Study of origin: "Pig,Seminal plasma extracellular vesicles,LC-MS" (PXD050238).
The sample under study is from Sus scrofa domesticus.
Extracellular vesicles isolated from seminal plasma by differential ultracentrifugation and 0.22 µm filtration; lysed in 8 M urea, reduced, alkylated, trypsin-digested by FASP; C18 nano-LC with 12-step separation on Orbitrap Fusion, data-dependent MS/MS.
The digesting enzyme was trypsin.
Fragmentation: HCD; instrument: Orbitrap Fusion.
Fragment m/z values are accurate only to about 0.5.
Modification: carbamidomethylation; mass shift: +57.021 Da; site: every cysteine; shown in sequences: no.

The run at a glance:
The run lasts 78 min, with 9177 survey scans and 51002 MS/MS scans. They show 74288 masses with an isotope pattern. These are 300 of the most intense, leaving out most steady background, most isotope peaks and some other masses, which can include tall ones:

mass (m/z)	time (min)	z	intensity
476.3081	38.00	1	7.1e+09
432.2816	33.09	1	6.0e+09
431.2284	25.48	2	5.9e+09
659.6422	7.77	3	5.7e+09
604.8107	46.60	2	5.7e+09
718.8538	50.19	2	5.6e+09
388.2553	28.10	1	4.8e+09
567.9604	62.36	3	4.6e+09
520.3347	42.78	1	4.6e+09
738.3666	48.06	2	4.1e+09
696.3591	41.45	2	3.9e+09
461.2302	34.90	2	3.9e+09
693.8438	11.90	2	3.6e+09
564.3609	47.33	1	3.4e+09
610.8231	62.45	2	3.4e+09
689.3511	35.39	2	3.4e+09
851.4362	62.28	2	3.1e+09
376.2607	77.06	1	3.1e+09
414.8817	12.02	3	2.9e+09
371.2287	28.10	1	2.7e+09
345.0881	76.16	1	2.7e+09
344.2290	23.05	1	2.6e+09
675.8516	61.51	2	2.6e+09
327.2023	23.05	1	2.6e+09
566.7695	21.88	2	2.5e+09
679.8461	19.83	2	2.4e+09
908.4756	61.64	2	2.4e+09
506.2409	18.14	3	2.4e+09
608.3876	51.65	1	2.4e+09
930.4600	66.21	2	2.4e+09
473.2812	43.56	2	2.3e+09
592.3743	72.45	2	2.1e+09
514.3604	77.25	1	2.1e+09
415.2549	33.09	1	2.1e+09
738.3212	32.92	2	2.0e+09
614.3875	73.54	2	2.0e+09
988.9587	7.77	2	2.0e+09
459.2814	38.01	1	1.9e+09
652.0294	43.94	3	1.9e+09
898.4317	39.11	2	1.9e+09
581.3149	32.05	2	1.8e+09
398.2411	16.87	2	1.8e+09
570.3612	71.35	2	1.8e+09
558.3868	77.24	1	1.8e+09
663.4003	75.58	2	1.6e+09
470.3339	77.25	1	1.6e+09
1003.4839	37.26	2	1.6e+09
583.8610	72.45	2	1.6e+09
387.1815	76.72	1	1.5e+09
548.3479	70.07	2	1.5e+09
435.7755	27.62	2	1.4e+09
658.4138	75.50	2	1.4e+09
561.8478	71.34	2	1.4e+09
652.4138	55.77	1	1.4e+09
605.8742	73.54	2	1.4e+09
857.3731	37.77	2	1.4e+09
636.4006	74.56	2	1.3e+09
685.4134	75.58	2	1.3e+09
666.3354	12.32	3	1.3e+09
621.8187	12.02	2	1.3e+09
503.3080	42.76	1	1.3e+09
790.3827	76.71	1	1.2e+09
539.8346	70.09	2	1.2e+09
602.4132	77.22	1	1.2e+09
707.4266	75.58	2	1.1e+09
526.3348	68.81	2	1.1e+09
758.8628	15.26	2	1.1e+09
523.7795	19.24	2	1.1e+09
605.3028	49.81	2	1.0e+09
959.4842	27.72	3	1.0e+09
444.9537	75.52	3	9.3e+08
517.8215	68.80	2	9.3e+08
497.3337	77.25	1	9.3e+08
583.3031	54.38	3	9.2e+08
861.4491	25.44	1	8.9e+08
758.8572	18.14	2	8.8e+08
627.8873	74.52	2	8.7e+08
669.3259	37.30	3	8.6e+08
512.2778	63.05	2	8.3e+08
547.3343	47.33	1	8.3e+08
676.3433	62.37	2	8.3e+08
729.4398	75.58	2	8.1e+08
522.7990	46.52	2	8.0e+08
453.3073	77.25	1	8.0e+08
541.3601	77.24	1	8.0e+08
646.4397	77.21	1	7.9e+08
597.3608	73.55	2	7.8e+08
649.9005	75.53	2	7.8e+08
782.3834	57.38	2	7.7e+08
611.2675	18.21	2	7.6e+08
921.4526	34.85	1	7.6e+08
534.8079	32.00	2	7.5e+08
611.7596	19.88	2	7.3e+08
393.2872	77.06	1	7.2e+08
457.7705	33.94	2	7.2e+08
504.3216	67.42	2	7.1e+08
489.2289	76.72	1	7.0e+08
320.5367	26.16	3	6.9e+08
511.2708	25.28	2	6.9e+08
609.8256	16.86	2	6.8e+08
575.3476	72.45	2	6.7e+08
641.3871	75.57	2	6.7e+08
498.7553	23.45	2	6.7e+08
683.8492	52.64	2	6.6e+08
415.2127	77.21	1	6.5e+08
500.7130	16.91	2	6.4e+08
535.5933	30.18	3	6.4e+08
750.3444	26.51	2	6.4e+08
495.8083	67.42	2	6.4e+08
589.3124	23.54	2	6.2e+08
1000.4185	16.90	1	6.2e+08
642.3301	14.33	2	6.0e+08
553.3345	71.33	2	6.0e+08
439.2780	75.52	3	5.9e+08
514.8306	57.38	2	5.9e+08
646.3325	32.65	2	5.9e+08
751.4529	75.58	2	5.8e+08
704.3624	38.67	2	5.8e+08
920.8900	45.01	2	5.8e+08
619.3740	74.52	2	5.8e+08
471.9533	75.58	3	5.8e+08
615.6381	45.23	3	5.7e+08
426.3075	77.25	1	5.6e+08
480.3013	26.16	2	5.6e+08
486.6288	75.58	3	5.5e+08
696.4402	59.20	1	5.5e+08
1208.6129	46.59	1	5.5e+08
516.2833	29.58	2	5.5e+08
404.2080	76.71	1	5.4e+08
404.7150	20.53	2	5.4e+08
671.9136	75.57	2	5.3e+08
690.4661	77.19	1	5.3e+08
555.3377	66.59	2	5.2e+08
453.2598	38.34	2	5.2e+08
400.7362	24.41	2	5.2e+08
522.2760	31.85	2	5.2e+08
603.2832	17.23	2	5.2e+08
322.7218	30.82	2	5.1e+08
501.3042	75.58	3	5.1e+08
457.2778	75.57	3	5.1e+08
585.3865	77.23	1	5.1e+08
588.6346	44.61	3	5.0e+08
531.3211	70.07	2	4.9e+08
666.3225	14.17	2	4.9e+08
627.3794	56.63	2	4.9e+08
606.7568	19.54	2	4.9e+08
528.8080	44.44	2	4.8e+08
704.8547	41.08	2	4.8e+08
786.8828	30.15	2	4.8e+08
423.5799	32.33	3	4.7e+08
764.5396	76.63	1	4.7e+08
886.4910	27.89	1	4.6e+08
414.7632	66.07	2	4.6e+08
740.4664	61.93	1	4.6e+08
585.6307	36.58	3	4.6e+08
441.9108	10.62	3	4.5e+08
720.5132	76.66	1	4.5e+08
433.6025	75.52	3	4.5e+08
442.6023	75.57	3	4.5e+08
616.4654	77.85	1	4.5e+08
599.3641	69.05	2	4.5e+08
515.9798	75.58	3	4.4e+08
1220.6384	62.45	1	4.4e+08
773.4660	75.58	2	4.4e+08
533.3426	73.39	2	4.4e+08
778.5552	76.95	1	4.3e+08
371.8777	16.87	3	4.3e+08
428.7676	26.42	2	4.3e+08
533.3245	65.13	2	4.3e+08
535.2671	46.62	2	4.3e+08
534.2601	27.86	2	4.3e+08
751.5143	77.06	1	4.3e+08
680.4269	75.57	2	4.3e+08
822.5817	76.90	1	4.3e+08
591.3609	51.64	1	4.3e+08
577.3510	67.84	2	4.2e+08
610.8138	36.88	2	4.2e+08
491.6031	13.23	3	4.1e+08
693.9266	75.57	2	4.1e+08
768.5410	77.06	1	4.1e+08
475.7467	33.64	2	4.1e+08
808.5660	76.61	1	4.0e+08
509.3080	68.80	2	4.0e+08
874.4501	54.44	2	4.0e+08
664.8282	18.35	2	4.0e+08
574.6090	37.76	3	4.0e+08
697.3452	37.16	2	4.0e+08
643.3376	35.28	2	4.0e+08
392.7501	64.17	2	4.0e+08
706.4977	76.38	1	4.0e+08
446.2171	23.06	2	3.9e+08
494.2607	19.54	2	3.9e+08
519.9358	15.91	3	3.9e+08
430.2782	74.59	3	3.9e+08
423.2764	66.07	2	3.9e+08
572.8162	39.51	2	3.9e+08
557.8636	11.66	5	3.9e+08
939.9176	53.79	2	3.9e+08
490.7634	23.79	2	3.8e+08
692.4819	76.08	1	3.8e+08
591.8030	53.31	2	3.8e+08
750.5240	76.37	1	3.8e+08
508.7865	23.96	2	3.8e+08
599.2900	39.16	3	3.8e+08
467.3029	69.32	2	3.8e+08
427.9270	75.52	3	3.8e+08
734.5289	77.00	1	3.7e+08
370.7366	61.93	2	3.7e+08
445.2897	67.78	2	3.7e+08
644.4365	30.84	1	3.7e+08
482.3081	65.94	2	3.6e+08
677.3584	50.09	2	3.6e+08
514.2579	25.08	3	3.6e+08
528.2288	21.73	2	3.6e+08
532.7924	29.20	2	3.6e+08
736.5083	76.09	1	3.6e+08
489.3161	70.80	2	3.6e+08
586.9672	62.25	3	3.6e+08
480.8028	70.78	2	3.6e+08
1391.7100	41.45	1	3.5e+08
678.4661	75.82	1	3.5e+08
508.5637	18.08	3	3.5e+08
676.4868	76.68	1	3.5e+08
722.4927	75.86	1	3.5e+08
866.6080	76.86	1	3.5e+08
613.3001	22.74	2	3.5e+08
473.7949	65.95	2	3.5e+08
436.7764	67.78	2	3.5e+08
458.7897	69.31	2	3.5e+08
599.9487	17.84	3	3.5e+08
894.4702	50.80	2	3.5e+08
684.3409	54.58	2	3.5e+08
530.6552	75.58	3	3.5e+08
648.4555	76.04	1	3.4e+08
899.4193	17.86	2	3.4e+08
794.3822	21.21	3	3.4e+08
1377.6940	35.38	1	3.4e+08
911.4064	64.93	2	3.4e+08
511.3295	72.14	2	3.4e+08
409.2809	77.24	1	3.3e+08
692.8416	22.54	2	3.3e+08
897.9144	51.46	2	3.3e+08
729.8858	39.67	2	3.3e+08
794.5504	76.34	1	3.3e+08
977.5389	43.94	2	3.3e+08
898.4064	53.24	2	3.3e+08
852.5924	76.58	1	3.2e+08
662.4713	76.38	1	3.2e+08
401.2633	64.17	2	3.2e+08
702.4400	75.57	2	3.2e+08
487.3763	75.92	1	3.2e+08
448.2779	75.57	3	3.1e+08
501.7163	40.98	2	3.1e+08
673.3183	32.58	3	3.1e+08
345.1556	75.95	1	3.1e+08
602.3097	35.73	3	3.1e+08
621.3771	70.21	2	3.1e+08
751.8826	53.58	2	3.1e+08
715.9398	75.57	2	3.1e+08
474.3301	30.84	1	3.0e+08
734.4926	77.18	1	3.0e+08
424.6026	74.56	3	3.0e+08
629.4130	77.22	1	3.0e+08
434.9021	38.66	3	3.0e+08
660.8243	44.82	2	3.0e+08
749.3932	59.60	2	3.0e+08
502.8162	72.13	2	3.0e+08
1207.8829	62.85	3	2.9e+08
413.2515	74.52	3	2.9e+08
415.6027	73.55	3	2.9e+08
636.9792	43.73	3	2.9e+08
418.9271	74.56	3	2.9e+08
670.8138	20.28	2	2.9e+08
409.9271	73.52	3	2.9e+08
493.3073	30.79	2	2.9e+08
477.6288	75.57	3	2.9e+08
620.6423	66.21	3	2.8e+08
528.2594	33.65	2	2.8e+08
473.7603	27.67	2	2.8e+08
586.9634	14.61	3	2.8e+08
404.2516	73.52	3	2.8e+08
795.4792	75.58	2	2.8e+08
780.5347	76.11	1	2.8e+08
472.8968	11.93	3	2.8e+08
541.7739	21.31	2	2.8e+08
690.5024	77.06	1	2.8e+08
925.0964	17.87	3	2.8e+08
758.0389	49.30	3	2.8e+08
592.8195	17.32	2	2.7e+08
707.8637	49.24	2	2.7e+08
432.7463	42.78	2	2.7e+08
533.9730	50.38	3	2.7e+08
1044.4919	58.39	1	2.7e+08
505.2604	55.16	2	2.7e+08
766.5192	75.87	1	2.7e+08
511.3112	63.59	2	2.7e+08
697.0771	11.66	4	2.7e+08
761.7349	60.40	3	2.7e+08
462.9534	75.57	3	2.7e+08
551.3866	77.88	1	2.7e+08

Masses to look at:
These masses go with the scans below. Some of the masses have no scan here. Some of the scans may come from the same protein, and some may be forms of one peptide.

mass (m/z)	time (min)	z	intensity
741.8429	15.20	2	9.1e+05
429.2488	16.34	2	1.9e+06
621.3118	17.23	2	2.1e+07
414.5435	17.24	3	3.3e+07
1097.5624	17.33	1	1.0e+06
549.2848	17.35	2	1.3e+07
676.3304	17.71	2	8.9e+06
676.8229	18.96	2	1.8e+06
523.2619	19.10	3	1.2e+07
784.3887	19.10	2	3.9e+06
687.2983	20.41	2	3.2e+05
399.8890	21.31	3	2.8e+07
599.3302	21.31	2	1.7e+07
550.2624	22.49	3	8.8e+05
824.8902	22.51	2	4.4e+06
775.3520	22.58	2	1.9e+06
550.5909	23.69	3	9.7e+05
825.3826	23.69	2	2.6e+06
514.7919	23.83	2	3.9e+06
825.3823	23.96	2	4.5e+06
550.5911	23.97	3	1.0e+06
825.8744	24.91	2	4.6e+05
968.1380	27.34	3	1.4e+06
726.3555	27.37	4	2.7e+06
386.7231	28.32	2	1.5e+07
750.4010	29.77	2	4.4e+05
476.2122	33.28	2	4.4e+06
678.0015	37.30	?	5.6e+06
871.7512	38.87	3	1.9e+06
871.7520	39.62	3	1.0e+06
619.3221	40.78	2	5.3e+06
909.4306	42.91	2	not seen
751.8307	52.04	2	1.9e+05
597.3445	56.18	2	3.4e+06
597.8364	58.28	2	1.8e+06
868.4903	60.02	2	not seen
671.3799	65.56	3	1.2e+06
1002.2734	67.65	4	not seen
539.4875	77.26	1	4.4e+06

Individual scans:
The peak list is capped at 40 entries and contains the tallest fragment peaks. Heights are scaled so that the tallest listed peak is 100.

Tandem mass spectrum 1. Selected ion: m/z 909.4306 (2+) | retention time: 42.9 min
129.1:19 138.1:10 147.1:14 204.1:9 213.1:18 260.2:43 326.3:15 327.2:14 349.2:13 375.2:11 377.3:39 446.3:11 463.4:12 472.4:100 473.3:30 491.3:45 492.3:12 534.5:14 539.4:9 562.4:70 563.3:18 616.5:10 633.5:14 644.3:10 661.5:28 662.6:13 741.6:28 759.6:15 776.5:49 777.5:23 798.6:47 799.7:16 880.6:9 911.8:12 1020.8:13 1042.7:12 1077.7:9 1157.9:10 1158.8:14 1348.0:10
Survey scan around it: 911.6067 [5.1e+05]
Peptide matches:
1. [Gln->pyro-Glu]-QQHNAVDMLGPGDPDLK	very strong
Protein: Amino acid transporter heavy chain SLC3A1 (SLC3A1, A0A4X1SJS4)
Peak labels: 147.1 -> y(1), 260.2 -> y(2), 375.2 -> y(3), 472.4 -> y(4), 741.6 -> y(7), 798.6 -> y(8), 911.8 -> y(9), 1042.7 -> y(10), 1157.9 -> y(11), 377.3 -> b(3), 491.3 -> b(4), 562.4 -> b(5), 661.5 -> b(6), 776.5 -> b(7), 1020.8 -> b(9), 1077.7 -> b(10), 539.4 -> b(10)^2, 616.5 -> b(12)^2, 759.6 -> b(7)-17, 349.2 -> a(3), 463.4 -> a(4), 534.5 -> a(5), 633.5 -> a(6), 644.3 -> y(6) or b(6)-17, 473.3 -> y(4) iso1, 492.3 -> b(4) iso1, 563.3 -> b(5) iso1, 662.6 -> b(6) iso1, 777.5 -> b(7) iso1, 799.7 -> y(8) iso1

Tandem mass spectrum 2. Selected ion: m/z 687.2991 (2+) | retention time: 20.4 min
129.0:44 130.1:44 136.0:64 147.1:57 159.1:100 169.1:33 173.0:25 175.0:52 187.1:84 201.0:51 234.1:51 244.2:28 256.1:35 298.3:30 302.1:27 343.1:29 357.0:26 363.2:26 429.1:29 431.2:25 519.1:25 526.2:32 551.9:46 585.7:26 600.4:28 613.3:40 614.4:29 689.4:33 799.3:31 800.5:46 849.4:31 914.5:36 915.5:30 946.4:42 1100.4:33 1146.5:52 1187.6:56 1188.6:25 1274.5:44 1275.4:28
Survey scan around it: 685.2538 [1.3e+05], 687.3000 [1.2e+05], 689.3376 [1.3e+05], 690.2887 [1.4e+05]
Peptide matches:
1. VSSGEDWSYESK	very strong
Protein: Beta-mannosidase (MANBA, A0A0B8RZE3)
Peak labels: 147.1 -> y(1), 234.1 -> y(2), 363.2 -> y(3), 526.2 -> y(4), 613.3 -> y(5), 799.3 -> y(6), 914.5 -> y(7), 1100.4 -> y(9), 1187.6 -> y(10), 1274.5 -> y(11), 187.1 -> b(2), 129.0 -> y(1)-18, 130.1 -> y(1)-17, 169.1 -> b(2)-18, 256.1 -> b(3)-18, 136.0 -> imm Y, 1188.6 -> y(10) iso1, 1275.4 -> y(11) iso1

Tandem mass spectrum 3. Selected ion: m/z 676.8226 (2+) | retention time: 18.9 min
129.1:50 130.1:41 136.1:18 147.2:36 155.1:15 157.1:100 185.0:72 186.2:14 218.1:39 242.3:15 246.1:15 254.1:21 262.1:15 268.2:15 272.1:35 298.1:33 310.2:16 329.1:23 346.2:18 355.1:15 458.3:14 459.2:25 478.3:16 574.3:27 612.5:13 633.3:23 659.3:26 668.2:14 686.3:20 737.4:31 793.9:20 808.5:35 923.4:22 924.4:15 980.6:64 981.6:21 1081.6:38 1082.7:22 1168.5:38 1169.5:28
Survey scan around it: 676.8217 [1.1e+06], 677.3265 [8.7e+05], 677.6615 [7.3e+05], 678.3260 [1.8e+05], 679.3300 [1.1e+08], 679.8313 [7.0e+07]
Peptide matches:
1. SPSTGDAYN[Deamidated]LQAK	very strong
Protein: Uncharacterized protein (A0A8D1H4Y1)
Peak labels: 147.2 -> y(1), 218.1 -> y(2), 346.2 -> y(3), 459.2 -> y(4), 574.3 -> y(5), 737.4 -> y(6), 808.5 -> y(7), 923.4 -> y(8), 980.6 -> y(9), 1081.6 -> y(10), 1168.5 -> y(11), 633.3 -> y(12)^2, 185.0 -> b(2), 272.1 -> b(3), 129.1 -> y(1)-18, 329.1 -> y(3)-17, 254.1 -> b(3)-18, 355.1 -> b(4)-18, 157.1 -> a(2), 136.1 -> imm Y, 924.4 -> y(8) iso1, 981.6 -> y(9) iso1, 1082.7 -> y(10) iso1, 1169.5 -> y(11) iso1

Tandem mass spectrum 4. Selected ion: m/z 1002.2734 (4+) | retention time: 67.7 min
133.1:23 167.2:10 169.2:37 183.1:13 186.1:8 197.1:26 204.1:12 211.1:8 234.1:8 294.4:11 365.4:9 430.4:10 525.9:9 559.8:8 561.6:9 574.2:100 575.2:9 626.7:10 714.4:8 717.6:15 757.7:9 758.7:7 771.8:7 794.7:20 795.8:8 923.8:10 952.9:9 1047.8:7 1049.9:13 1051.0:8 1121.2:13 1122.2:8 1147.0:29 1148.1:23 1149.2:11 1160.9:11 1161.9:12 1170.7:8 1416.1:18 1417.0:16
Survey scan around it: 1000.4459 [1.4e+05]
Peptide matches: unidentified

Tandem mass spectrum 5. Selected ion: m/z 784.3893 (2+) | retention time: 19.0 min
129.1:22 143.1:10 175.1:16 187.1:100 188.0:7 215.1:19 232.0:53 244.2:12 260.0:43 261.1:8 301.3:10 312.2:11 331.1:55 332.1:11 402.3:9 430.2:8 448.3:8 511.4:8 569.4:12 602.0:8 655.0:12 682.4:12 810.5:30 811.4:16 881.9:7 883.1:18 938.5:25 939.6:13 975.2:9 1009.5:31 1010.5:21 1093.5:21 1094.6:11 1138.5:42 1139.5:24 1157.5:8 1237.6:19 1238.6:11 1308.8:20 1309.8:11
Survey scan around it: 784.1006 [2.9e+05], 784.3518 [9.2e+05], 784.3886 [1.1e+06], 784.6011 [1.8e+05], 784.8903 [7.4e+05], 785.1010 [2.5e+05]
Peptide matches:
1. CVAVEAQGAIQEHR	very strong
Protein: Uncharacterized protein (A0A8D1H4Y1)
Peak labels: 175.1 -> y(1), 312.2 -> y(2), 569.4 -> y(4), 682.4 -> y(5), 810.5 -> y(7), 938.5 -> y(8), 1009.5 -> y(9), 1138.5 -> y(10), 1237.6 -> y(11), 1308.8 -> y(12), 655.0 -> y(12)^2, 260.0 -> b(2), 331.1 -> b(3), 430.2 -> b(4), 232.0 -> a(2), 402.3 -> a(4), 811.4 -> y(7) iso1, 939.6 -> y(8) iso1, 1010.5 -> y(9) iso1, 1139.5 -> y(10) iso1, 1309.8 -> y(12) iso1

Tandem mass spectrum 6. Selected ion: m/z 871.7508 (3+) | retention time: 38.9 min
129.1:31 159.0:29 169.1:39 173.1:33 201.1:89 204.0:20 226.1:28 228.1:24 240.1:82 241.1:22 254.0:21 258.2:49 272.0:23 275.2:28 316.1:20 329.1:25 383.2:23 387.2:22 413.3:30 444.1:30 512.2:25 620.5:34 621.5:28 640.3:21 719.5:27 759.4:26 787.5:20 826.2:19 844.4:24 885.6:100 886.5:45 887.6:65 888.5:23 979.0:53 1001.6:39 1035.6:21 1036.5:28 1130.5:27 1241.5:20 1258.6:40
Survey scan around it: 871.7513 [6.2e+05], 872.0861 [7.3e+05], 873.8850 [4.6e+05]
Peptide matches:
1. EAAEQEWPVSEVQENPAVESEKK	very strong
Protein: Uncharacterized protein (A0A8D1H4Y1)
Peak labels: 275.2 -> y(2), 620.5 -> y(5), 719.5 -> y(6), 887.6 -> y(8), 1001.6 -> y(9), 1130.5 -> y(10), 1258.6 -> y(11), 787.5 -> y(14)^2, 885.6 -> y(16)^2, 201.1 -> b(2), 272.0 -> b(3), 844.4 -> b(7), 129.1 -> y(1)-18, 258.2 -> y(2)-17, 383.2 -> b(4)-18, 512.2 -> b(5)-17, 640.3 -> b(6)-18, 173.1 -> a(2), 159.0 -> imm W, 888.5 -> y(8) iso1

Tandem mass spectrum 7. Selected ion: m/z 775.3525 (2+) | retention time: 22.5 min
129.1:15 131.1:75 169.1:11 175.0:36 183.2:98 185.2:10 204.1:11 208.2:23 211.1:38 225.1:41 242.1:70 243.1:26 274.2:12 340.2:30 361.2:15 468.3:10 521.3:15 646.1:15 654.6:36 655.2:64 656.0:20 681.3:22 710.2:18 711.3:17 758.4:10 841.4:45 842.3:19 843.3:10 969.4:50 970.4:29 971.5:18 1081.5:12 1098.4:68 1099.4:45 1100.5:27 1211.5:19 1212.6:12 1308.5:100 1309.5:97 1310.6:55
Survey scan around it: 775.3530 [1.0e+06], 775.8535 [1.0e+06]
Peptide matches:
1. IQPLEQCCCSVR	very strong
Protein: Adhesion G-protein coupled receptor G2 (A0A8D1B9R4)
Peak labels: 175.0 -> y(1), 274.2 -> y(2), 361.2 -> y(3), 521.3 -> y(4), 681.3 -> y(5), 841.4 -> y(6), 969.4 -> y(7), 1098.4 -> y(8), 1211.5 -> y(9), 1308.5 -> y(10), 655.2 -> y(10)^2, 242.1 -> b(2), 225.1 -> b(2)-17, 842.3 -> y(6) iso1, 970.4 -> y(7) iso1, 1099.4 -> y(8) iso1, 1212.6 -> y(9) iso1, 1309.5 -> y(10) iso1

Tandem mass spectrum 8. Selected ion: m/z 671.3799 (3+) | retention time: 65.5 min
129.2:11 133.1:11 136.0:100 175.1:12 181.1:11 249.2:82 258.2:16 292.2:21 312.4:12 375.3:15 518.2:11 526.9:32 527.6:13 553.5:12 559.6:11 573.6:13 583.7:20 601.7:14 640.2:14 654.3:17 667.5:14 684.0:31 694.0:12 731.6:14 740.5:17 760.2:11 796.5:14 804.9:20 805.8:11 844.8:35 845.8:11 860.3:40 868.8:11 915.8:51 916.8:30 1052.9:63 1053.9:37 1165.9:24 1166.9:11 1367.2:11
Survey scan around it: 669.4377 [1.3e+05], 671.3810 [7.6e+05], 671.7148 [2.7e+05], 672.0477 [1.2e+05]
Peptide matches:
1. LYQELSLLHANELLLSR	very strong
Protein: Amino acid transporter heavy chain SLC3A1 (SLC3A1, A0A4X1SJS4)
Peak labels: 601.7 -> y(5), 844.8 -> y(7), 915.8 -> y(8), 1052.9 -> y(9), 526.9 -> y(9)^2, 1165.9 -> y(10), 583.7 -> y(10)^2, 640.2 -> y(11)^2, 804.9 -> y(14)^2, 868.8 -> y(15)^2, 518.2 -> y(9)-18^2, 845.8 -> y(7) iso1, 916.8 -> y(8) iso1, 1053.9 -> y(9) iso1, 1166.9 -> y(10) iso1

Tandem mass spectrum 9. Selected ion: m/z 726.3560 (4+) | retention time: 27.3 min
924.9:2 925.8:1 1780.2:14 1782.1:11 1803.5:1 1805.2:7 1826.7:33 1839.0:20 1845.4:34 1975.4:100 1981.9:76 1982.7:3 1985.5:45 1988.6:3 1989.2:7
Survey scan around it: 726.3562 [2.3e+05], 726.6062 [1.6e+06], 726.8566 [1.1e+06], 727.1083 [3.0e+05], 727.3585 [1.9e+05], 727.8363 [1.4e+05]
Peptide matches:
1. LMDRPSPEPERPPDTEPLESPQQEK	weak
Protein: Uncharacterized protein (A0A8D1H4Y1), if the peptide is right
Peak labels: no ion series assigned

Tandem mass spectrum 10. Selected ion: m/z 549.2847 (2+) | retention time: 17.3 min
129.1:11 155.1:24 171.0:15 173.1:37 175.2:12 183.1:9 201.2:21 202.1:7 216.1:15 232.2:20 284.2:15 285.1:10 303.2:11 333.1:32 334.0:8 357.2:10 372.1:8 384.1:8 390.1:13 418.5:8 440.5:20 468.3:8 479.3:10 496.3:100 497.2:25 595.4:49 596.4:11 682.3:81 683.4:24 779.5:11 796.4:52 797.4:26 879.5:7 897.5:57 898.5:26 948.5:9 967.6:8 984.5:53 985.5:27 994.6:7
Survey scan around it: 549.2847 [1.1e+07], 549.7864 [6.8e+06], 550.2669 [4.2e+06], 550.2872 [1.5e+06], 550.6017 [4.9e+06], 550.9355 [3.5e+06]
Peptide matches:
1. LSTNSVYTGR	very strong
Protein: Amino acid transporter heavy chain SLC3A1 (SLC3A1, A0A4X1SJS4)
Peak labels: 175.2 -> y(1), 232.2 -> y(2), 333.1 -> y(3), 496.3 -> y(4), 595.4 -> y(5), 682.3 -> y(6), 796.4 -> y(7), 897.5 -> y(8), 984.5 -> y(9), 201.2 -> b(2), 479.3 -> y(4)-17, 779.5 -> y(7)-17, 879.5 -> y(8)-18, 967.6 -> y(9)-17, 183.1 -> b(2)-18, 284.2 -> b(3)-18, 173.1 -> a(2), 497.2 -> y(4) iso1, 596.4 -> y(5) iso1, 683.4 -> y(6) iso1, 797.4 -> y(7) iso1, 898.5 -> y(8) iso1, 985.5 -> y(9) iso1

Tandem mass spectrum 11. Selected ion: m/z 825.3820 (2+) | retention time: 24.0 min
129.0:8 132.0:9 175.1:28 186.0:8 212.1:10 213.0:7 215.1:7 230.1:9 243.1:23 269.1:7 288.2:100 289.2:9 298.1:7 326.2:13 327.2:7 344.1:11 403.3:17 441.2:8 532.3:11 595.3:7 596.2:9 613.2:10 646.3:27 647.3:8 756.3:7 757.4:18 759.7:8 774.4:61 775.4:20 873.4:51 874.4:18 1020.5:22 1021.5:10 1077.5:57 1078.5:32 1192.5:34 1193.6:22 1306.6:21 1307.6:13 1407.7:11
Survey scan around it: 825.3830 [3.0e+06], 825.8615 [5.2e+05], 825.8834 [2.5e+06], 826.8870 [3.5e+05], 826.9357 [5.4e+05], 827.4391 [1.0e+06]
Peptide matches:
1. GGQTNN[Deamidated]GFVQNEDIR	strong
Protein: Amino acid transporter heavy chain SLC3A1 (SLC3A1, A0A4X1SJS4)
Peak labels: 175.1 -> y(1), 288.2 -> y(2), 403.3 -> y(3), 532.3 -> y(4), 646.3 -> y(5), 774.4 -> y(6), 873.4 -> y(7), 1020.5 -> y(8), 1077.5 -> y(9), 1192.5 -> y(10), 1306.6 -> y(11), 1407.7 -> y(12), 243.1 -> b(3), 344.1 -> b(4), 756.3 -> y(6)-18, 757.4 -> y(6)-17, 326.2 -> b(4)-18, 441.2 -> b(5)-17, 613.2 -> b(7)-17, 215.1 -> a(3), 647.3 -> y(5) iso1, 775.4 -> y(6) iso1, 874.4 -> y(7) iso1, 1021.5 -> y(8) iso1, 1078.5 -> y(9) iso1, 1193.6 -> y(10) iso1, 1307.6 -> y(11) iso1

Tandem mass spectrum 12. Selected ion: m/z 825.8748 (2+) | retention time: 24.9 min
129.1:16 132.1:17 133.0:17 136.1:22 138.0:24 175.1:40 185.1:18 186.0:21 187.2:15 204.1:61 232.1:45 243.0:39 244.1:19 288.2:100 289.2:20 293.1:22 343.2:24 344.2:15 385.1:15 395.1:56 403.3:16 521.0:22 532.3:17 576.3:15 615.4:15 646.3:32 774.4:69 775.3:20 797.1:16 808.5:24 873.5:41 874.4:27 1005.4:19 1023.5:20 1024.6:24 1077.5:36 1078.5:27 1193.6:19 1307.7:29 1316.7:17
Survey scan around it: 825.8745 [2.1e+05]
Relative to scan 11, the neutral mass is about 0.99 Da heavier. The peaks in common include scan 11's y(1), y(2), y(3), y(4), y(5), y(6), y(7) and y(9).
Peptide matches:
1. GGQTN[Deamidated]N[Deamidated]GFVQNEDIR	weak
2. GGQTNN[Deamidated]GFVQ[Deamidated]NEDIR	very weak
The doubt is over which residue is modified.
Protein: Amino acid transporter heavy chain SLC3A1 (SLC3A1, A0A4X1SJS4), if the peptide is right
Peak labels (top candidate): 175.1 -> y(1), 288.2 -> y(2), 403.3 -> y(3), 532.3 -> y(4), 646.3 -> y(5), 774.4 -> y(6), 873.5 -> y(7), 1077.5 -> y(9), 1307.7 -> y(11), 243.0 -> b(3), 1005.4 -> b(10), 385.1 -> y(3)-18, 775.3 -> y(6) iso1, 874.4 -> y(7) iso1, 1078.5 -> y(9) iso1

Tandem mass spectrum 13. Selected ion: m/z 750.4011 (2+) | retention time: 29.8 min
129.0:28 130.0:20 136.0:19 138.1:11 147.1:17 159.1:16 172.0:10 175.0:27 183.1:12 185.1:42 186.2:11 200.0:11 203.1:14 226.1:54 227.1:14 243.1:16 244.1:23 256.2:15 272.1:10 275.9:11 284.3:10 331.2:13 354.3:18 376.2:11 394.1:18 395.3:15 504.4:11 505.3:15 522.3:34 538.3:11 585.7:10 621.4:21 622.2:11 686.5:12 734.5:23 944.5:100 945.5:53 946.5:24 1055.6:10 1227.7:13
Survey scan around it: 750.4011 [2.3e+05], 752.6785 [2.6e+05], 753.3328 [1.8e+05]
Peptide matches:
1. TTAGPQPLLVQSCK	very strong
Protein: Talin 1 (TLN1, A0A8D0MJU2)
Peak labels: 147.1 -> y(1), 394.1 -> y(3), 522.3 -> y(4), 621.4 -> y(5), 734.5 -> y(6), 944.5 -> y(8), 203.1 -> b(2), 331.2 -> b(4), 129.0 -> y(1)-18, 376.2 -> y(3)-18, 1055.6 -> y(9)-17, 185.1 -> b(2)-18, 256.2 -> b(3)-18, 538.3 -> b(6)-18, 175.0 -> a(2), 622.2 -> y(5) iso1, 945.5 -> y(8) iso1

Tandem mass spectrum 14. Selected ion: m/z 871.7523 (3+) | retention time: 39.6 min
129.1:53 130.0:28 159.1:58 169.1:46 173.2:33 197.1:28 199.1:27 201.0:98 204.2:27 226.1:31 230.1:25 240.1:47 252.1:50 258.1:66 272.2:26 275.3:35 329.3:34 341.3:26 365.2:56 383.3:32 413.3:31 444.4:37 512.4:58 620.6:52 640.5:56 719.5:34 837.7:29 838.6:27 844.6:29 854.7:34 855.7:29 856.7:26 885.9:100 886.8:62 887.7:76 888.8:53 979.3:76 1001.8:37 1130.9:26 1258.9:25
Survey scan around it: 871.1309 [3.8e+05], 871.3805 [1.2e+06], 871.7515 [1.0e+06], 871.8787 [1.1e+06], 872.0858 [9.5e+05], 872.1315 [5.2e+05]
Same precursor as scan 6. Recurring here: scan 6's y(2), y(5), y(6), y(8), y(9), y(10), y(11) and y(16)^2.
Peptide matches:
1. EAAEQEWPVSEVQENPAVESEKK	strong
Protein: Uncharacterized protein (A0A8D1H4Y1)
Peak labels: 275.3 -> y(2), 620.6 -> y(5), 719.5 -> y(6), 887.7 -> y(8), 444.4 -> y(8)^2, 1001.8 -> y(9), 1130.9 -> y(10), 1258.9 -> y(11), 885.9 -> y(16)^2, 272.2 -> b(3), 844.6 -> b(7), 383.3 -> b(4)-18, 640.5 -> b(6)-18, 173.2 -> a(2), 159.1 -> imm W, 888.8 -> y(8) iso1

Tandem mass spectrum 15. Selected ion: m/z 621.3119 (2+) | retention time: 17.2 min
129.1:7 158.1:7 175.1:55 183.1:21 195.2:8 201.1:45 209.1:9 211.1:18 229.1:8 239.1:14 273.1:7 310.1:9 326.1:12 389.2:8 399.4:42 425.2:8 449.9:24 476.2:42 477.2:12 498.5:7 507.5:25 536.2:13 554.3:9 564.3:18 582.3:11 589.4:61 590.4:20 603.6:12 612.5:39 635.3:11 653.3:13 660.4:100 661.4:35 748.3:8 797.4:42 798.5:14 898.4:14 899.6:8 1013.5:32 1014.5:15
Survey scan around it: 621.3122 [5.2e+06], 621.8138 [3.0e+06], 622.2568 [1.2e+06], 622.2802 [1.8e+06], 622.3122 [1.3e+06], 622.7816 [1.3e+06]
Peptide matches:
1. EVDTHAISVDR	very strong
Protein: Amino acid transporter heavy chain SLC3A1 (SLC3A1, A0A4X1SJS4)
Peak labels: 175.1 -> y(1), 389.2 -> y(3), 476.2 -> y(4), 589.4 -> y(5), 660.4 -> y(6), 797.4 -> y(7), 399.4 -> y(7)^2, 898.4 -> y(8), 449.9 -> y(8)^2, 1013.5 -> y(9), 507.5 -> y(9)^2, 229.1 -> b(2), 582.3 -> b(5), 653.3 -> b(6), 158.1 -> y(1)-17, 273.1 -> y(2)-17, 498.5 -> y(9)-18^2, 211.1 -> b(2)-18, 326.1 -> b(3)-18, 564.3 -> b(5)-18, 635.3 -> b(6)-18, 748.3 -> b(7)-18, 201.1 -> a(2), 554.3 -> a(5), 612.5 -> parent-18^2, 477.2 -> y(4) iso1, 590.4 -> y(5) iso1, 661.4 -> y(6) iso1, 798.5 -> y(7) iso1, 899.6 -> y(8) iso1, 1014.5 -> y(9) iso1

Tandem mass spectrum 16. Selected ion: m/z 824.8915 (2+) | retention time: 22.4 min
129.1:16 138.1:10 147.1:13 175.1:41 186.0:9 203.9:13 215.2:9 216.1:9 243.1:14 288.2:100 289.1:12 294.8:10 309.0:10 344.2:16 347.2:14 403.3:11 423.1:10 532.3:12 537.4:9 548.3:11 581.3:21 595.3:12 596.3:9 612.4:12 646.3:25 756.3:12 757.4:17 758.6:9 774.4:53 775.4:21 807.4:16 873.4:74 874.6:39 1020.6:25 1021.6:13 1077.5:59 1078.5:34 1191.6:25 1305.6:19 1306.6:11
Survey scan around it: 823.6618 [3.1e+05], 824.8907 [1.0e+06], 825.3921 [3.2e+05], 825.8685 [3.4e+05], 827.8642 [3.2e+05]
Compared with scan 11, the neutral mass is about 0.98 Da lighter. Shared peaks include that scan's y(2), y(3), y(4), y(5), y(6), y(7), y(8) and y(9).
Peptide matches:
1. GGQTNNGFVQNEDIR	very strong
Protein: Amino acid transporter heavy chain SLC3A1 (SLC3A1, A0A4X1SJS4)
Peak labels: 175.1 -> y(1), 288.2 -> y(2), 403.3 -> y(3), 532.3 -> y(4), 646.3 -> y(5), 774.4 -> y(6), 873.4 -> y(7), 1020.6 -> y(8), 1077.5 -> y(9), 1191.6 -> y(10), 1305.6 -> y(11), 243.1 -> b(3), 344.2 -> b(4), 756.3 -> y(6)-18, 757.4 -> y(6)-17, 215.2 -> a(3), 758.6 -> y(6)-17 iso1, 775.4 -> y(6) iso1, 874.6 -> y(7) iso1, 1021.6 -> y(8) iso1, 1078.5 -> y(9) iso1, 1306.6 -> y(11) iso1

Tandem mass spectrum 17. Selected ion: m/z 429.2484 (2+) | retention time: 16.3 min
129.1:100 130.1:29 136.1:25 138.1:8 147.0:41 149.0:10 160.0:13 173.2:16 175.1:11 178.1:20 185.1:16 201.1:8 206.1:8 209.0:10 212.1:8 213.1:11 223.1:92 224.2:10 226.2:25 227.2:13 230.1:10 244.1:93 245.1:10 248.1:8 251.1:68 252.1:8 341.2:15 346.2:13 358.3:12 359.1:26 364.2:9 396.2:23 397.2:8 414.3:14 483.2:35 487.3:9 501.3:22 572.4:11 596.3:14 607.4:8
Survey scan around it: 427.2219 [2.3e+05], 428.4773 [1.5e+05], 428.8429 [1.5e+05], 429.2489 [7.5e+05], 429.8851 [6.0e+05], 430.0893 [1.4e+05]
Peptide matches:
1. HIYSIPK	very strong
Protein: Uncharacterized protein (A0A8D1H4Y1)
Peak labels: 147.0 -> y(1), 244.1 -> y(2), 607.4 -> y(5), 251.1 -> b(2), 414.3 -> b(3), 501.3 -> b(4), 129.1 -> y(1)-18, 226.2 -> y(2)-18, 396.2 -> b(3)-18, 483.2 -> b(4)-18, 596.3 -> b(5)-18, 223.1 -> a(2), 136.1 -> imm Y, 397.2 -> b(3)-18 iso1

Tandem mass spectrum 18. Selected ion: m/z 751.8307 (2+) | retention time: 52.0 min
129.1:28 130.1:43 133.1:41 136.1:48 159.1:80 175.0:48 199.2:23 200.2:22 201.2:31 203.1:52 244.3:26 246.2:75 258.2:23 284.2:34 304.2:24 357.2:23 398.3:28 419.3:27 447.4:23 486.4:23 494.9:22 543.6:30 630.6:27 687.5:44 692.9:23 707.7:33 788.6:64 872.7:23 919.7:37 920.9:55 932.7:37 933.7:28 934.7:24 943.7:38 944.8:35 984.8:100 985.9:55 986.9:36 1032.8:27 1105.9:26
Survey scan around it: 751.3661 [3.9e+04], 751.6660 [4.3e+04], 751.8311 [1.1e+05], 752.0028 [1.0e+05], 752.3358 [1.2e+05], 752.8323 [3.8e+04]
Peptide matches:
1. WPNWMTGGPDN[Deamidated]AR	very strong
Protein: Amino acid transporter heavy chain SLC3A1 (SLC3A1, A0A4X1SJS4)
Peak labels: 175.0 -> y(1), 246.2 -> y(2), 630.6 -> y(6), 687.5 -> y(7), 788.6 -> y(8), 919.7 -> y(9), 1105.9 -> y(10), 284.2 -> b(2), 398.3 -> b(3)

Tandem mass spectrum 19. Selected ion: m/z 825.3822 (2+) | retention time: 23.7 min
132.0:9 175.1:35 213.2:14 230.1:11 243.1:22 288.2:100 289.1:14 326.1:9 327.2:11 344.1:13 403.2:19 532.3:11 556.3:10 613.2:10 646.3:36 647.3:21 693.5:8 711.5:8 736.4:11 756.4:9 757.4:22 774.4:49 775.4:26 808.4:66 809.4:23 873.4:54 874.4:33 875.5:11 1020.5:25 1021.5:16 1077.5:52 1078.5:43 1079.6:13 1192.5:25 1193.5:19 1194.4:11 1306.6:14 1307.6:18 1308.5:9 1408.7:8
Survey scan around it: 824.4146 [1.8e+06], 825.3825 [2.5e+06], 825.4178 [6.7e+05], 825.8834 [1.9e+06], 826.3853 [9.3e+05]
The same precursor as scan 11 and at about the same time. Recurring here: scan 11's y(4), y(5), y(6), y(7), y(8), y(9), y(10) and y(11).
Peptide matches:
1. GGQTNN[Deamidated]GFVQNEDIR	very strong
Protein: Amino acid transporter heavy chain SLC3A1 (SLC3A1, A0A4X1SJS4)
Peak labels: 175.1 -> y(1), 288.2 -> y(2), 403.2 -> y(3), 532.3 -> y(4), 646.3 -> y(5), 774.4 -> y(6), 873.4 -> y(7), 1020.5 -> y(8), 1077.5 -> y(9), 1192.5 -> y(10), 1306.6 -> y(11), 243.1 -> b(3), 344.1 -> b(4), 756.4 -> y(6)-18, 757.4 -> y(6)-17, 326.1 -> b(4)-18, 327.2 -> b(4)-17, 556.3 -> b(6)-17, 613.2 -> b(7)-17, 775.4 -> y(6) iso1, 874.4 -> y(7) iso1, 1021.5 -> y(8) iso1, 1078.5 -> y(9) iso1, 1193.5 -> y(10) iso1

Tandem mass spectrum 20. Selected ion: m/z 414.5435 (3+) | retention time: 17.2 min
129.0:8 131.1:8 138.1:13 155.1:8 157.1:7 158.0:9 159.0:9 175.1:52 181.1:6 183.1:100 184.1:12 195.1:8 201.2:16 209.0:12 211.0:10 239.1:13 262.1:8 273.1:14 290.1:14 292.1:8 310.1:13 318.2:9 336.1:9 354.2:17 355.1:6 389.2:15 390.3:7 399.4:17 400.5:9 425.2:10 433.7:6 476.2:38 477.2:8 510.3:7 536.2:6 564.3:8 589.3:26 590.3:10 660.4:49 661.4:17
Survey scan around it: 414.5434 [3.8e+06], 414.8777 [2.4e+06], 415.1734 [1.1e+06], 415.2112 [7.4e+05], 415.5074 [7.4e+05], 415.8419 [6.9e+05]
Same neutral mass as scan 15, in a different charge state and at about the same time. The peaks in common include that scan's y(1), y(3), y(4), y(5), y(6) and y(7)^2.
Peptide matches:
1. EVDTHAISVDR	very strong
Protein: Amino acid transporter heavy chain SLC3A1 (SLC3A1, A0A4X1SJS4)
Peak labels: 175.1 -> y(1), 290.1 -> y(2), 389.2 -> y(3), 195.1 -> y(3)^2, 476.2 -> y(4), 589.3 -> y(5), 660.4 -> y(6), 399.4 -> y(7)^2, 292.1 -> b(5)^2, 157.1 -> y(1)-18, 273.1 -> y(2)-17, 211.0 -> b(2)-18, 564.3 -> b(5)-18, 318.2 -> b(6)-18^2, 201.2 -> a(2), 477.2 -> y(4) iso1, 590.3 -> y(5) iso1, 661.4 -> y(6) iso1

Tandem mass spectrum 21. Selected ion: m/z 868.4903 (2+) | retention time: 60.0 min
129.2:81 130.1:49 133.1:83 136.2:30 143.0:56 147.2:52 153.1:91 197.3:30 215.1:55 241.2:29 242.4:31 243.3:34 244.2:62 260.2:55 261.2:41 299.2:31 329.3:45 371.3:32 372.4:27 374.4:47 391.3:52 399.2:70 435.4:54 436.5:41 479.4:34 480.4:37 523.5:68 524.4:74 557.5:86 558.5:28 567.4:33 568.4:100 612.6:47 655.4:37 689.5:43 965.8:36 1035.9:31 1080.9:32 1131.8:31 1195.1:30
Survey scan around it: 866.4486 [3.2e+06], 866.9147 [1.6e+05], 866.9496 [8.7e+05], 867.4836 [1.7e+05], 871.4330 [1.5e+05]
Peptide matches:
1. GIQDKLDYLTTLNIK selected as M+1	very strong
Protein: Amino acid transporter heavy chain SLC3A1 (SLC3A1, A0A4X1SJS4)
Peak labels: 147.2 -> y(1), 260.2 -> y(2), 374.4 -> y(3), 689.5 -> y(6), 965.8 -> y(8), 1080.9 -> y(9), 299.2 -> b(3), 655.4 -> b(6), 129.2 -> y(1)-18, 153.1 -> b(2)-18, 143.0 -> a(2), 136.2 -> imm Y

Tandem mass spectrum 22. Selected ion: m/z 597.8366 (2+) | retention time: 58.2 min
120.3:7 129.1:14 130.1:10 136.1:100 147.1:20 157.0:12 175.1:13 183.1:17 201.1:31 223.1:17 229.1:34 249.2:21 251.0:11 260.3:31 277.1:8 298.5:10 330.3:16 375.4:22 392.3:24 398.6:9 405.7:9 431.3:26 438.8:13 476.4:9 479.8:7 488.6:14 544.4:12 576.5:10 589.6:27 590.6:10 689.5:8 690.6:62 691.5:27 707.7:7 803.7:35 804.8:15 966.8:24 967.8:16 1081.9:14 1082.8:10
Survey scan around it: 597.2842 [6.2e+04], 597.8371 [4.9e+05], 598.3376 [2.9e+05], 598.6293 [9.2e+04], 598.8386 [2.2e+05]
Peptide matches:
1. LDYLTTLN[Deamidated]IK	very strong
Protein: Amino acid transporter heavy chain SLC3A1 (SLC3A1, A0A4X1SJS4)
Peak labels: 147.1 -> y(1), 260.3 -> y(2), 375.4 -> y(3), 488.6 -> y(4), 589.6 -> y(5), 690.6 -> y(6), 803.7 -> y(7), 966.8 -> y(8), 1081.9 -> y(9), 229.1 -> b(2), 392.3 -> b(3), 707.7 -> b(6), 689.5 -> b(6)-18, 201.1 -> a(2), 136.1 -> imm Y, 590.6 -> y(5) iso1, 691.5 -> y(6) iso1, 804.8 -> y(7) iso1, 967.8 -> y(8) iso1, 1082.8 -> y(9) iso1

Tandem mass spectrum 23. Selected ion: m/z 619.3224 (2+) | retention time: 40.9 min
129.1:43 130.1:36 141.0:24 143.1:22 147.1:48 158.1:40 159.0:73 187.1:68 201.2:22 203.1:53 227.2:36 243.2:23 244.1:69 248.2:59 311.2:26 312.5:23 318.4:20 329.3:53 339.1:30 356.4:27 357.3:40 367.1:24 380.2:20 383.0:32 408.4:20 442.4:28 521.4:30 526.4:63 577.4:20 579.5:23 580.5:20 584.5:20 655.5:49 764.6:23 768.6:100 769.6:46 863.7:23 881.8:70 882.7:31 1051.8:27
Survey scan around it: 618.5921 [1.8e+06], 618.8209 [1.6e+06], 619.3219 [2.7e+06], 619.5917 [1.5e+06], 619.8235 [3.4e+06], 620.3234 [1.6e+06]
Peptide matches:
1. GEGLILEYN[Deamidated]TK	very strong
Protein: Amino acid transporter heavy chain SLC3A1 (SLC3A1, A0A4X1SJS4)
Peak labels: 147.1 -> y(1), 248.2 -> y(2), 526.4 -> y(4), 655.5 -> y(5), 768.6 -> y(6), 881.8 -> y(7), 1051.8 -> y(9), 187.1 -> b(2), 244.1 -> b(3), 357.3 -> b(4), 129.1 -> y(1)-18, 863.7 -> y(7)-18, 159.0 -> a(2), 329.3 -> a(4), 442.4 -> a(5), 769.6 -> y(6) iso1, 882.7 -> y(7) iso1

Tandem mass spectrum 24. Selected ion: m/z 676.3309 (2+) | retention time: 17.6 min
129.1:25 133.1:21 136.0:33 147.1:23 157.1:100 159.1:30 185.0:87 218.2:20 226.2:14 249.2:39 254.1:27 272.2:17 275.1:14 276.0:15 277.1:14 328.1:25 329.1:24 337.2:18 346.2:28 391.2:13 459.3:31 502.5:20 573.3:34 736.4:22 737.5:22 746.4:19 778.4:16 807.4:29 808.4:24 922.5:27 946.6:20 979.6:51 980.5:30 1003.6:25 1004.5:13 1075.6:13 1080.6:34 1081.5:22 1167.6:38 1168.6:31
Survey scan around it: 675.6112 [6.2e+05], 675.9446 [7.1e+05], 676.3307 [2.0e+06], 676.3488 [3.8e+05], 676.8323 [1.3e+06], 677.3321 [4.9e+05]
Relative to scan 3, the neutral mass is about 0.98 Da lighter. Recurring here: scan 3's b(2), b(3), y(1), y(2), y(3) and y(4).
Peptide matches:
1. SPSTGDAYNLQAK	very strong
Protein: Uncharacterized protein (A0A8D1H4Y1)
Peak labels: 147.1 -> y(1), 218.2 -> y(2), 346.2 -> y(3), 459.3 -> y(4), 573.3 -> y(5), 736.4 -> y(6), 807.4 -> y(7), 922.5 -> y(8), 979.6 -> y(9), 1080.6 -> y(10), 1167.6 -> y(11), 185.0 -> b(2), 272.2 -> b(3), 129.1 -> y(1)-18, 254.1 -> b(3)-18, 157.1 -> a(2), 136.0 -> imm Y, 980.5 -> y(9) iso1, 1081.5 -> y(10) iso1, 1168.6 -> y(11) iso1

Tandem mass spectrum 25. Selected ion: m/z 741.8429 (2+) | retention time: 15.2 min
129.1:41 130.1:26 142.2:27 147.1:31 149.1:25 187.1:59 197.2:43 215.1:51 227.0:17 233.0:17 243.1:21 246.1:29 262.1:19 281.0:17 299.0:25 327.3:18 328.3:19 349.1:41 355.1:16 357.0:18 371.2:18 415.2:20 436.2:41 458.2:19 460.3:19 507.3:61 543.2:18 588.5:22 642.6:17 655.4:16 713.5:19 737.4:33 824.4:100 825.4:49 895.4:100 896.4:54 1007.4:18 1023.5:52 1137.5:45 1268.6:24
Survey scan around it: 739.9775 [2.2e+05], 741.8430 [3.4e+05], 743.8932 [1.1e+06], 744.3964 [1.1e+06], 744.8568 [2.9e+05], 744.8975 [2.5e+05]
Peptide matches:
1. LTMNQASTEASSDK	very strong
Protein: Peptidyl arginine deiminase 2 (PADI2, A0A8D1HDQ3)
Peak labels: 147.1 -> y(1), 262.1 -> y(2), 349.1 -> y(3), 436.2 -> y(4), 507.3 -> y(5), 737.4 -> y(7), 824.4 -> y(8), 895.4 -> y(9), 1023.5 -> y(10), 1137.5 -> y(11), 1268.6 -> y(12), 215.1 -> b(2), 460.3 -> b(4), 588.5 -> b(5), 129.1 -> y(1)-18, 197.2 -> b(2)-18, 328.3 -> b(3)-18, 187.1 -> a(2), 825.4 -> y(8) iso1, 896.4 -> y(9) iso1

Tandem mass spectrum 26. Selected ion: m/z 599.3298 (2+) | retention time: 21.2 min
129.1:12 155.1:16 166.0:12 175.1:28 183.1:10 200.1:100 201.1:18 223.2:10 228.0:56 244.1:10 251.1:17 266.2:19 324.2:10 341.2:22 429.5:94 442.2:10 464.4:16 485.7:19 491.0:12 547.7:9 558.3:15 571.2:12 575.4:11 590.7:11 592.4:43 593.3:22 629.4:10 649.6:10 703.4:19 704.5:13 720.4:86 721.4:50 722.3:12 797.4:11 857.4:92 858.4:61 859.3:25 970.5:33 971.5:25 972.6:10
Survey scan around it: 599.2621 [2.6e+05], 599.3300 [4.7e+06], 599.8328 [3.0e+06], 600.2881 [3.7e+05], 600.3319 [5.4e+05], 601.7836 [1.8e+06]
Peptide matches:
1. NLLHQQAAFR	very strong
Protein: Amino acid transporter heavy chain SLC3A1 (SLC3A1, A0A4X1SJS4)
Peak labels: 175.1 -> y(1), 464.4 -> y(4), 592.4 -> y(5), 720.4 -> y(6), 857.4 -> y(7), 429.5 -> y(7)^2, 970.5 -> y(8), 485.7 -> y(8)^2, 228.0 -> b(2), 341.2 -> b(3), 324.2 -> b(3)-17, 200.1 -> a(2), 593.3 -> y(5) iso1, 721.4 -> y(6) iso1, 858.4 -> y(7) iso1, 971.5 -> y(8) iso1

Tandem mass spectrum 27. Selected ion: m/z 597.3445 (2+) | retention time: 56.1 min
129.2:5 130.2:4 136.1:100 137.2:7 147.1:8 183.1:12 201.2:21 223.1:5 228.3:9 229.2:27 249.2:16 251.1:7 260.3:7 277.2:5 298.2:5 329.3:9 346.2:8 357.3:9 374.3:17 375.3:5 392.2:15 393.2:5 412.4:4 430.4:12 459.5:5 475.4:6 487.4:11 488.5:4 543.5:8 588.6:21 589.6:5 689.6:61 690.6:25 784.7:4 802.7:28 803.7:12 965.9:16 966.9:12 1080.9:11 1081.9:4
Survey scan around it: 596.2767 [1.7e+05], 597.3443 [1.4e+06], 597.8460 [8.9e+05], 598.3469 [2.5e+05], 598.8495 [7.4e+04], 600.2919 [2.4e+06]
Relative to scan 22, this peptide measures about 0.98 Da lighter. Recurring here: scan 22's b(2), b(3), y(1) and y(2).
Peptide matches:
1. LDYLTTLNIK	very strong
Protein: Amino acid transporter heavy chain SLC3A1 (SLC3A1, A0A4X1SJS4)
Peak labels: 147.1 -> y(1), 260.3 -> y(2), 487.4 -> y(4), 689.6 -> y(6), 802.7 -> y(7), 965.9 -> y(8), 1080.9 -> y(9), 229.2 -> b(2), 392.2 -> b(3), 129.2 -> y(1)-18, 357.3 -> y(3)-17, 784.7 -> y(7)-18, 201.2 -> a(2), 374.3 -> y(3) or b(3)-18, 136.1 -> imm Y, 393.2 -> b(3) iso1, 488.5 -> y(4) iso1, 690.6 -> y(6) iso1, 803.7 -> y(7) iso1, 966.9 -> y(8) iso1, 1081.9 -> y(9) iso1

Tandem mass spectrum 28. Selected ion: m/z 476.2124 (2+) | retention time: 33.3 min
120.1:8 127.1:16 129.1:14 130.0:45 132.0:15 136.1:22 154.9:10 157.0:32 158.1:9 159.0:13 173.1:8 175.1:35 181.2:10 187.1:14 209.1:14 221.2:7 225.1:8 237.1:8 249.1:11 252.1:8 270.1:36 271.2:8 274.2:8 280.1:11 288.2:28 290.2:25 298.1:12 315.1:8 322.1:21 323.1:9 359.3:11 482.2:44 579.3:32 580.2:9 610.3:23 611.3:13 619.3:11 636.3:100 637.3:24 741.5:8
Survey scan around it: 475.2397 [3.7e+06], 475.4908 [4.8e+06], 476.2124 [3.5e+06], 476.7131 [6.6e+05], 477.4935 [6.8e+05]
Peptide matches:
1. EWGPCFR	very strong
Protein: Uncharacterized protein (A0A8D1H4Y1)
Peak labels: 175.1 -> y(1), 322.1 -> y(2), 482.2 -> y(3), 579.3 -> y(4), 290.2 -> y(4)^2, 636.3 -> y(5), 298.1 -> b(2)-18, 288.2 -> a(2), 120.1 -> imm F, 159.0 -> imm W, 580.2 -> y(4) iso1, 637.3 -> y(5) iso1

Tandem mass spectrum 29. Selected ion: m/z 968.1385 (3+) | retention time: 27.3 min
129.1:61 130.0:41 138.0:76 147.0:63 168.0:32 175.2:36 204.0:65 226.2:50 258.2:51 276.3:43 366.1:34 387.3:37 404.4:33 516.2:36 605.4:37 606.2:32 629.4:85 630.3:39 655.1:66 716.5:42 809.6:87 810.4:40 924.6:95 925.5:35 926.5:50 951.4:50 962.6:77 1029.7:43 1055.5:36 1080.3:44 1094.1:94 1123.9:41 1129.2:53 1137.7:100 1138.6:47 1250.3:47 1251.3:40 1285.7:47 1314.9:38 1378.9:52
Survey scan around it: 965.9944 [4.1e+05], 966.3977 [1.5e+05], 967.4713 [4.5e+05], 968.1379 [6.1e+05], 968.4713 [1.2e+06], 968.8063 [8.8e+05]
Peptide matches:
1. LMDRPSPEPERPPDTEPLESPQQEK	strong
Protein: Uncharacterized protein (A0A8D1H4Y1)
Peak labels: 276.3 -> y(2), 404.4 -> y(3), 629.4 -> y(5), 716.5 -> y(6), 1055.5 -> y(9), 1285.7 -> y(11), 516.2 -> b(4), 926.5 -> b(8), 655.1 -> b(11)^2, 809.6 -> b(14)^2, 924.6 -> b(16)^2, 1029.7 -> b(18)^2, 1094.1 -> b(19)^2, 1137.7 -> b(20)^2, 1250.3 -> b(22)^2, 1378.9 -> b(24)^2, 129.1 -> y(1)-18, 962.6 -> parent-18^3, 630.3 -> y(5) iso1

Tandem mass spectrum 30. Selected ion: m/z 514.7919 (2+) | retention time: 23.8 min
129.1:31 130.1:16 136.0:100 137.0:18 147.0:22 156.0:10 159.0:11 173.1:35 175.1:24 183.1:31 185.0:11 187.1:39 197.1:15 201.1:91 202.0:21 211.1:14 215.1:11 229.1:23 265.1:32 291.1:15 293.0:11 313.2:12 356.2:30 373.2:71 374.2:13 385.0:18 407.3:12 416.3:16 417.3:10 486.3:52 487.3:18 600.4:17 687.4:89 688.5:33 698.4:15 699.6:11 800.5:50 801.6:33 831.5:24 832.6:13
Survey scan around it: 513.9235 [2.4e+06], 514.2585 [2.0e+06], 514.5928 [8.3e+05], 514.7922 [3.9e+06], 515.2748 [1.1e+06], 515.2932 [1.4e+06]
Peptide matches:
1. EVISNIPTR	very strong
Protein: Amino acid transporter heavy chain SLC3A1 (SLC3A1, A0A4X1SJS4)
Peak labels: 175.1 -> y(1), 373.2 -> y(3), 486.3 -> y(4), 600.4 -> y(5), 687.4 -> y(6), 800.5 -> y(7), 229.1 -> b(2), 356.2 -> y(3)-17, 211.1 -> b(2)-18, 201.1 -> a(2), 374.2 -> y(3) iso1, 487.3 -> y(4) iso1, 688.5 -> y(6) iso1, 801.6 -> y(7) iso1

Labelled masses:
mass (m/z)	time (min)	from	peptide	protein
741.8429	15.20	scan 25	LTMNQASTEASSDK	PADI2
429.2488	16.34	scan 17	HIYSIPK	Uncharacterized protein (A0A8D1H4Y1)
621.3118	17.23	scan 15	EVDTHAISVDR	SLC3A1
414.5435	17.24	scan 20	EVDTHAISVDR	SLC3A1
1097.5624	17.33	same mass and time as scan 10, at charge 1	LSTNSVYTGR	SLC3A1
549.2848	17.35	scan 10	LSTNSVYTGR	SLC3A1
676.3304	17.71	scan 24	SPSTGDAYNLQAK	Uncharacterized protein (A0A8D1H4Y1)
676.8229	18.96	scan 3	SPSTGDAYN[Deamidated]LQAK	Uncharacterized protein (A0A8D1H4Y1)
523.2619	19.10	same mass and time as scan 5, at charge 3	CVAVEAQGAIQEHR	Uncharacterized protein (A0A8D1H4Y1)
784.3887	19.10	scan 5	CVAVEAQGAIQEHR	Uncharacterized protein (A0A8D1H4Y1)
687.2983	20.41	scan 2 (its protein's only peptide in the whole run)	VSSGEDWSYESK	MANBA (rests on one peptide)
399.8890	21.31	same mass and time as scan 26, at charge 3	NLLHQQAAFR	SLC3A1
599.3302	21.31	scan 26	NLLHQQAAFR	SLC3A1
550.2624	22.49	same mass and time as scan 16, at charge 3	GGQTNNGFVQNEDIR	SLC3A1
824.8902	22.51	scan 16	GGQTNNGFVQNEDIR	SLC3A1
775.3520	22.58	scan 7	IQPLEQCCCSVR	Adhesion G-protein coupled receptor G2 (A0A8D1B9R4)
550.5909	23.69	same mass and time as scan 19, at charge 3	GGQTNN[Deamidated]GFVQNEDIR	SLC3A1
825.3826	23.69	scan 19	GGQTNN[Deamidated]GFVQNEDIR	SLC3A1
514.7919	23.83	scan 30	EVISNIPTR	SLC3A1
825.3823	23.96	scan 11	GGQTNN[Deamidated]GFVQNEDIR	SLC3A1
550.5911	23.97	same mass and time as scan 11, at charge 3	GGQTNN[Deamidated]GFVQNEDIR	SLC3A1
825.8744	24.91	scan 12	GGQTN[Deamidated]N[Deamidated]GFVQNEDIR (uncertain)	SLC3A1, if the peptide is right
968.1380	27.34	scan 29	LMDRPSPEPERPPDTEPLESPQQEK	Uncharacterized protein (A0A8D1H4Y1)
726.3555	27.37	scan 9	LMDRPSPEPERPPDTEPLESPQQEK (uncertain)	Uncharacterized protein (A0A8D1H4Y1), if the peptide is right
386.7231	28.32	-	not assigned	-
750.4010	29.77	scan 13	TTAGPQPLLVQSCK	TLN1
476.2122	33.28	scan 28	EWGPCFR	Uncharacterized protein (A0A8D1H4Y1)
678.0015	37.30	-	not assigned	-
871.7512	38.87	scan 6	EAAEQEWPVSEVQENPAVESEKK	Uncharacterized protein (A0A8D1H4Y1)
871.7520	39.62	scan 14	EAAEQEWPVSEVQENPAVESEKK	Uncharacterized protein (A0A8D1H4Y1)
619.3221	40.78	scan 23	GEGLILEYN[Deamidated]TK	SLC3A1
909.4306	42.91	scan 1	[Gln->pyro-Glu]-QQHNAVDMLGPGDPDLK	SLC3A1
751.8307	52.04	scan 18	WPNWMTGGPDN[Deamidated]AR	SLC3A1
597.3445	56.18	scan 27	LDYLTTLNIK	SLC3A1
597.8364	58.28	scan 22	LDYLTTLN[Deamidated]IK	SLC3A1
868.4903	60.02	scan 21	GIQDKLDYLTTLNIK selected as M+1	SLC3A1
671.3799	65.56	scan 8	LYQELSLLHANELLLSR	SLC3A1
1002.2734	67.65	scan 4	not assigned	-
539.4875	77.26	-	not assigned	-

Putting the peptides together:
- Scans 1, 8, 10, 11, 15, 16, 18, 19, 20, 21, 22, 23, 26, 27 and 30: 11 peptides of Amino acid transporter heavy chain SLC3A1 (SLC3A1, A0A4X1SJS4). These scans cover residues 17-31, 41-57, 141-155, 437-449, 548-564, 606-614 and 619-660 of its 682 residues. Scan 12 may belong here too.
- Scans 3, 5, 6, 14, 17, 24, 28 and 29: 6 peptides of Uncharacterized protein (A0A8D1H4Y1). These scans cover residues 20-26, 31-78, 100-120 and 123-135 of its 136 residues. Scan 9 may belong here too.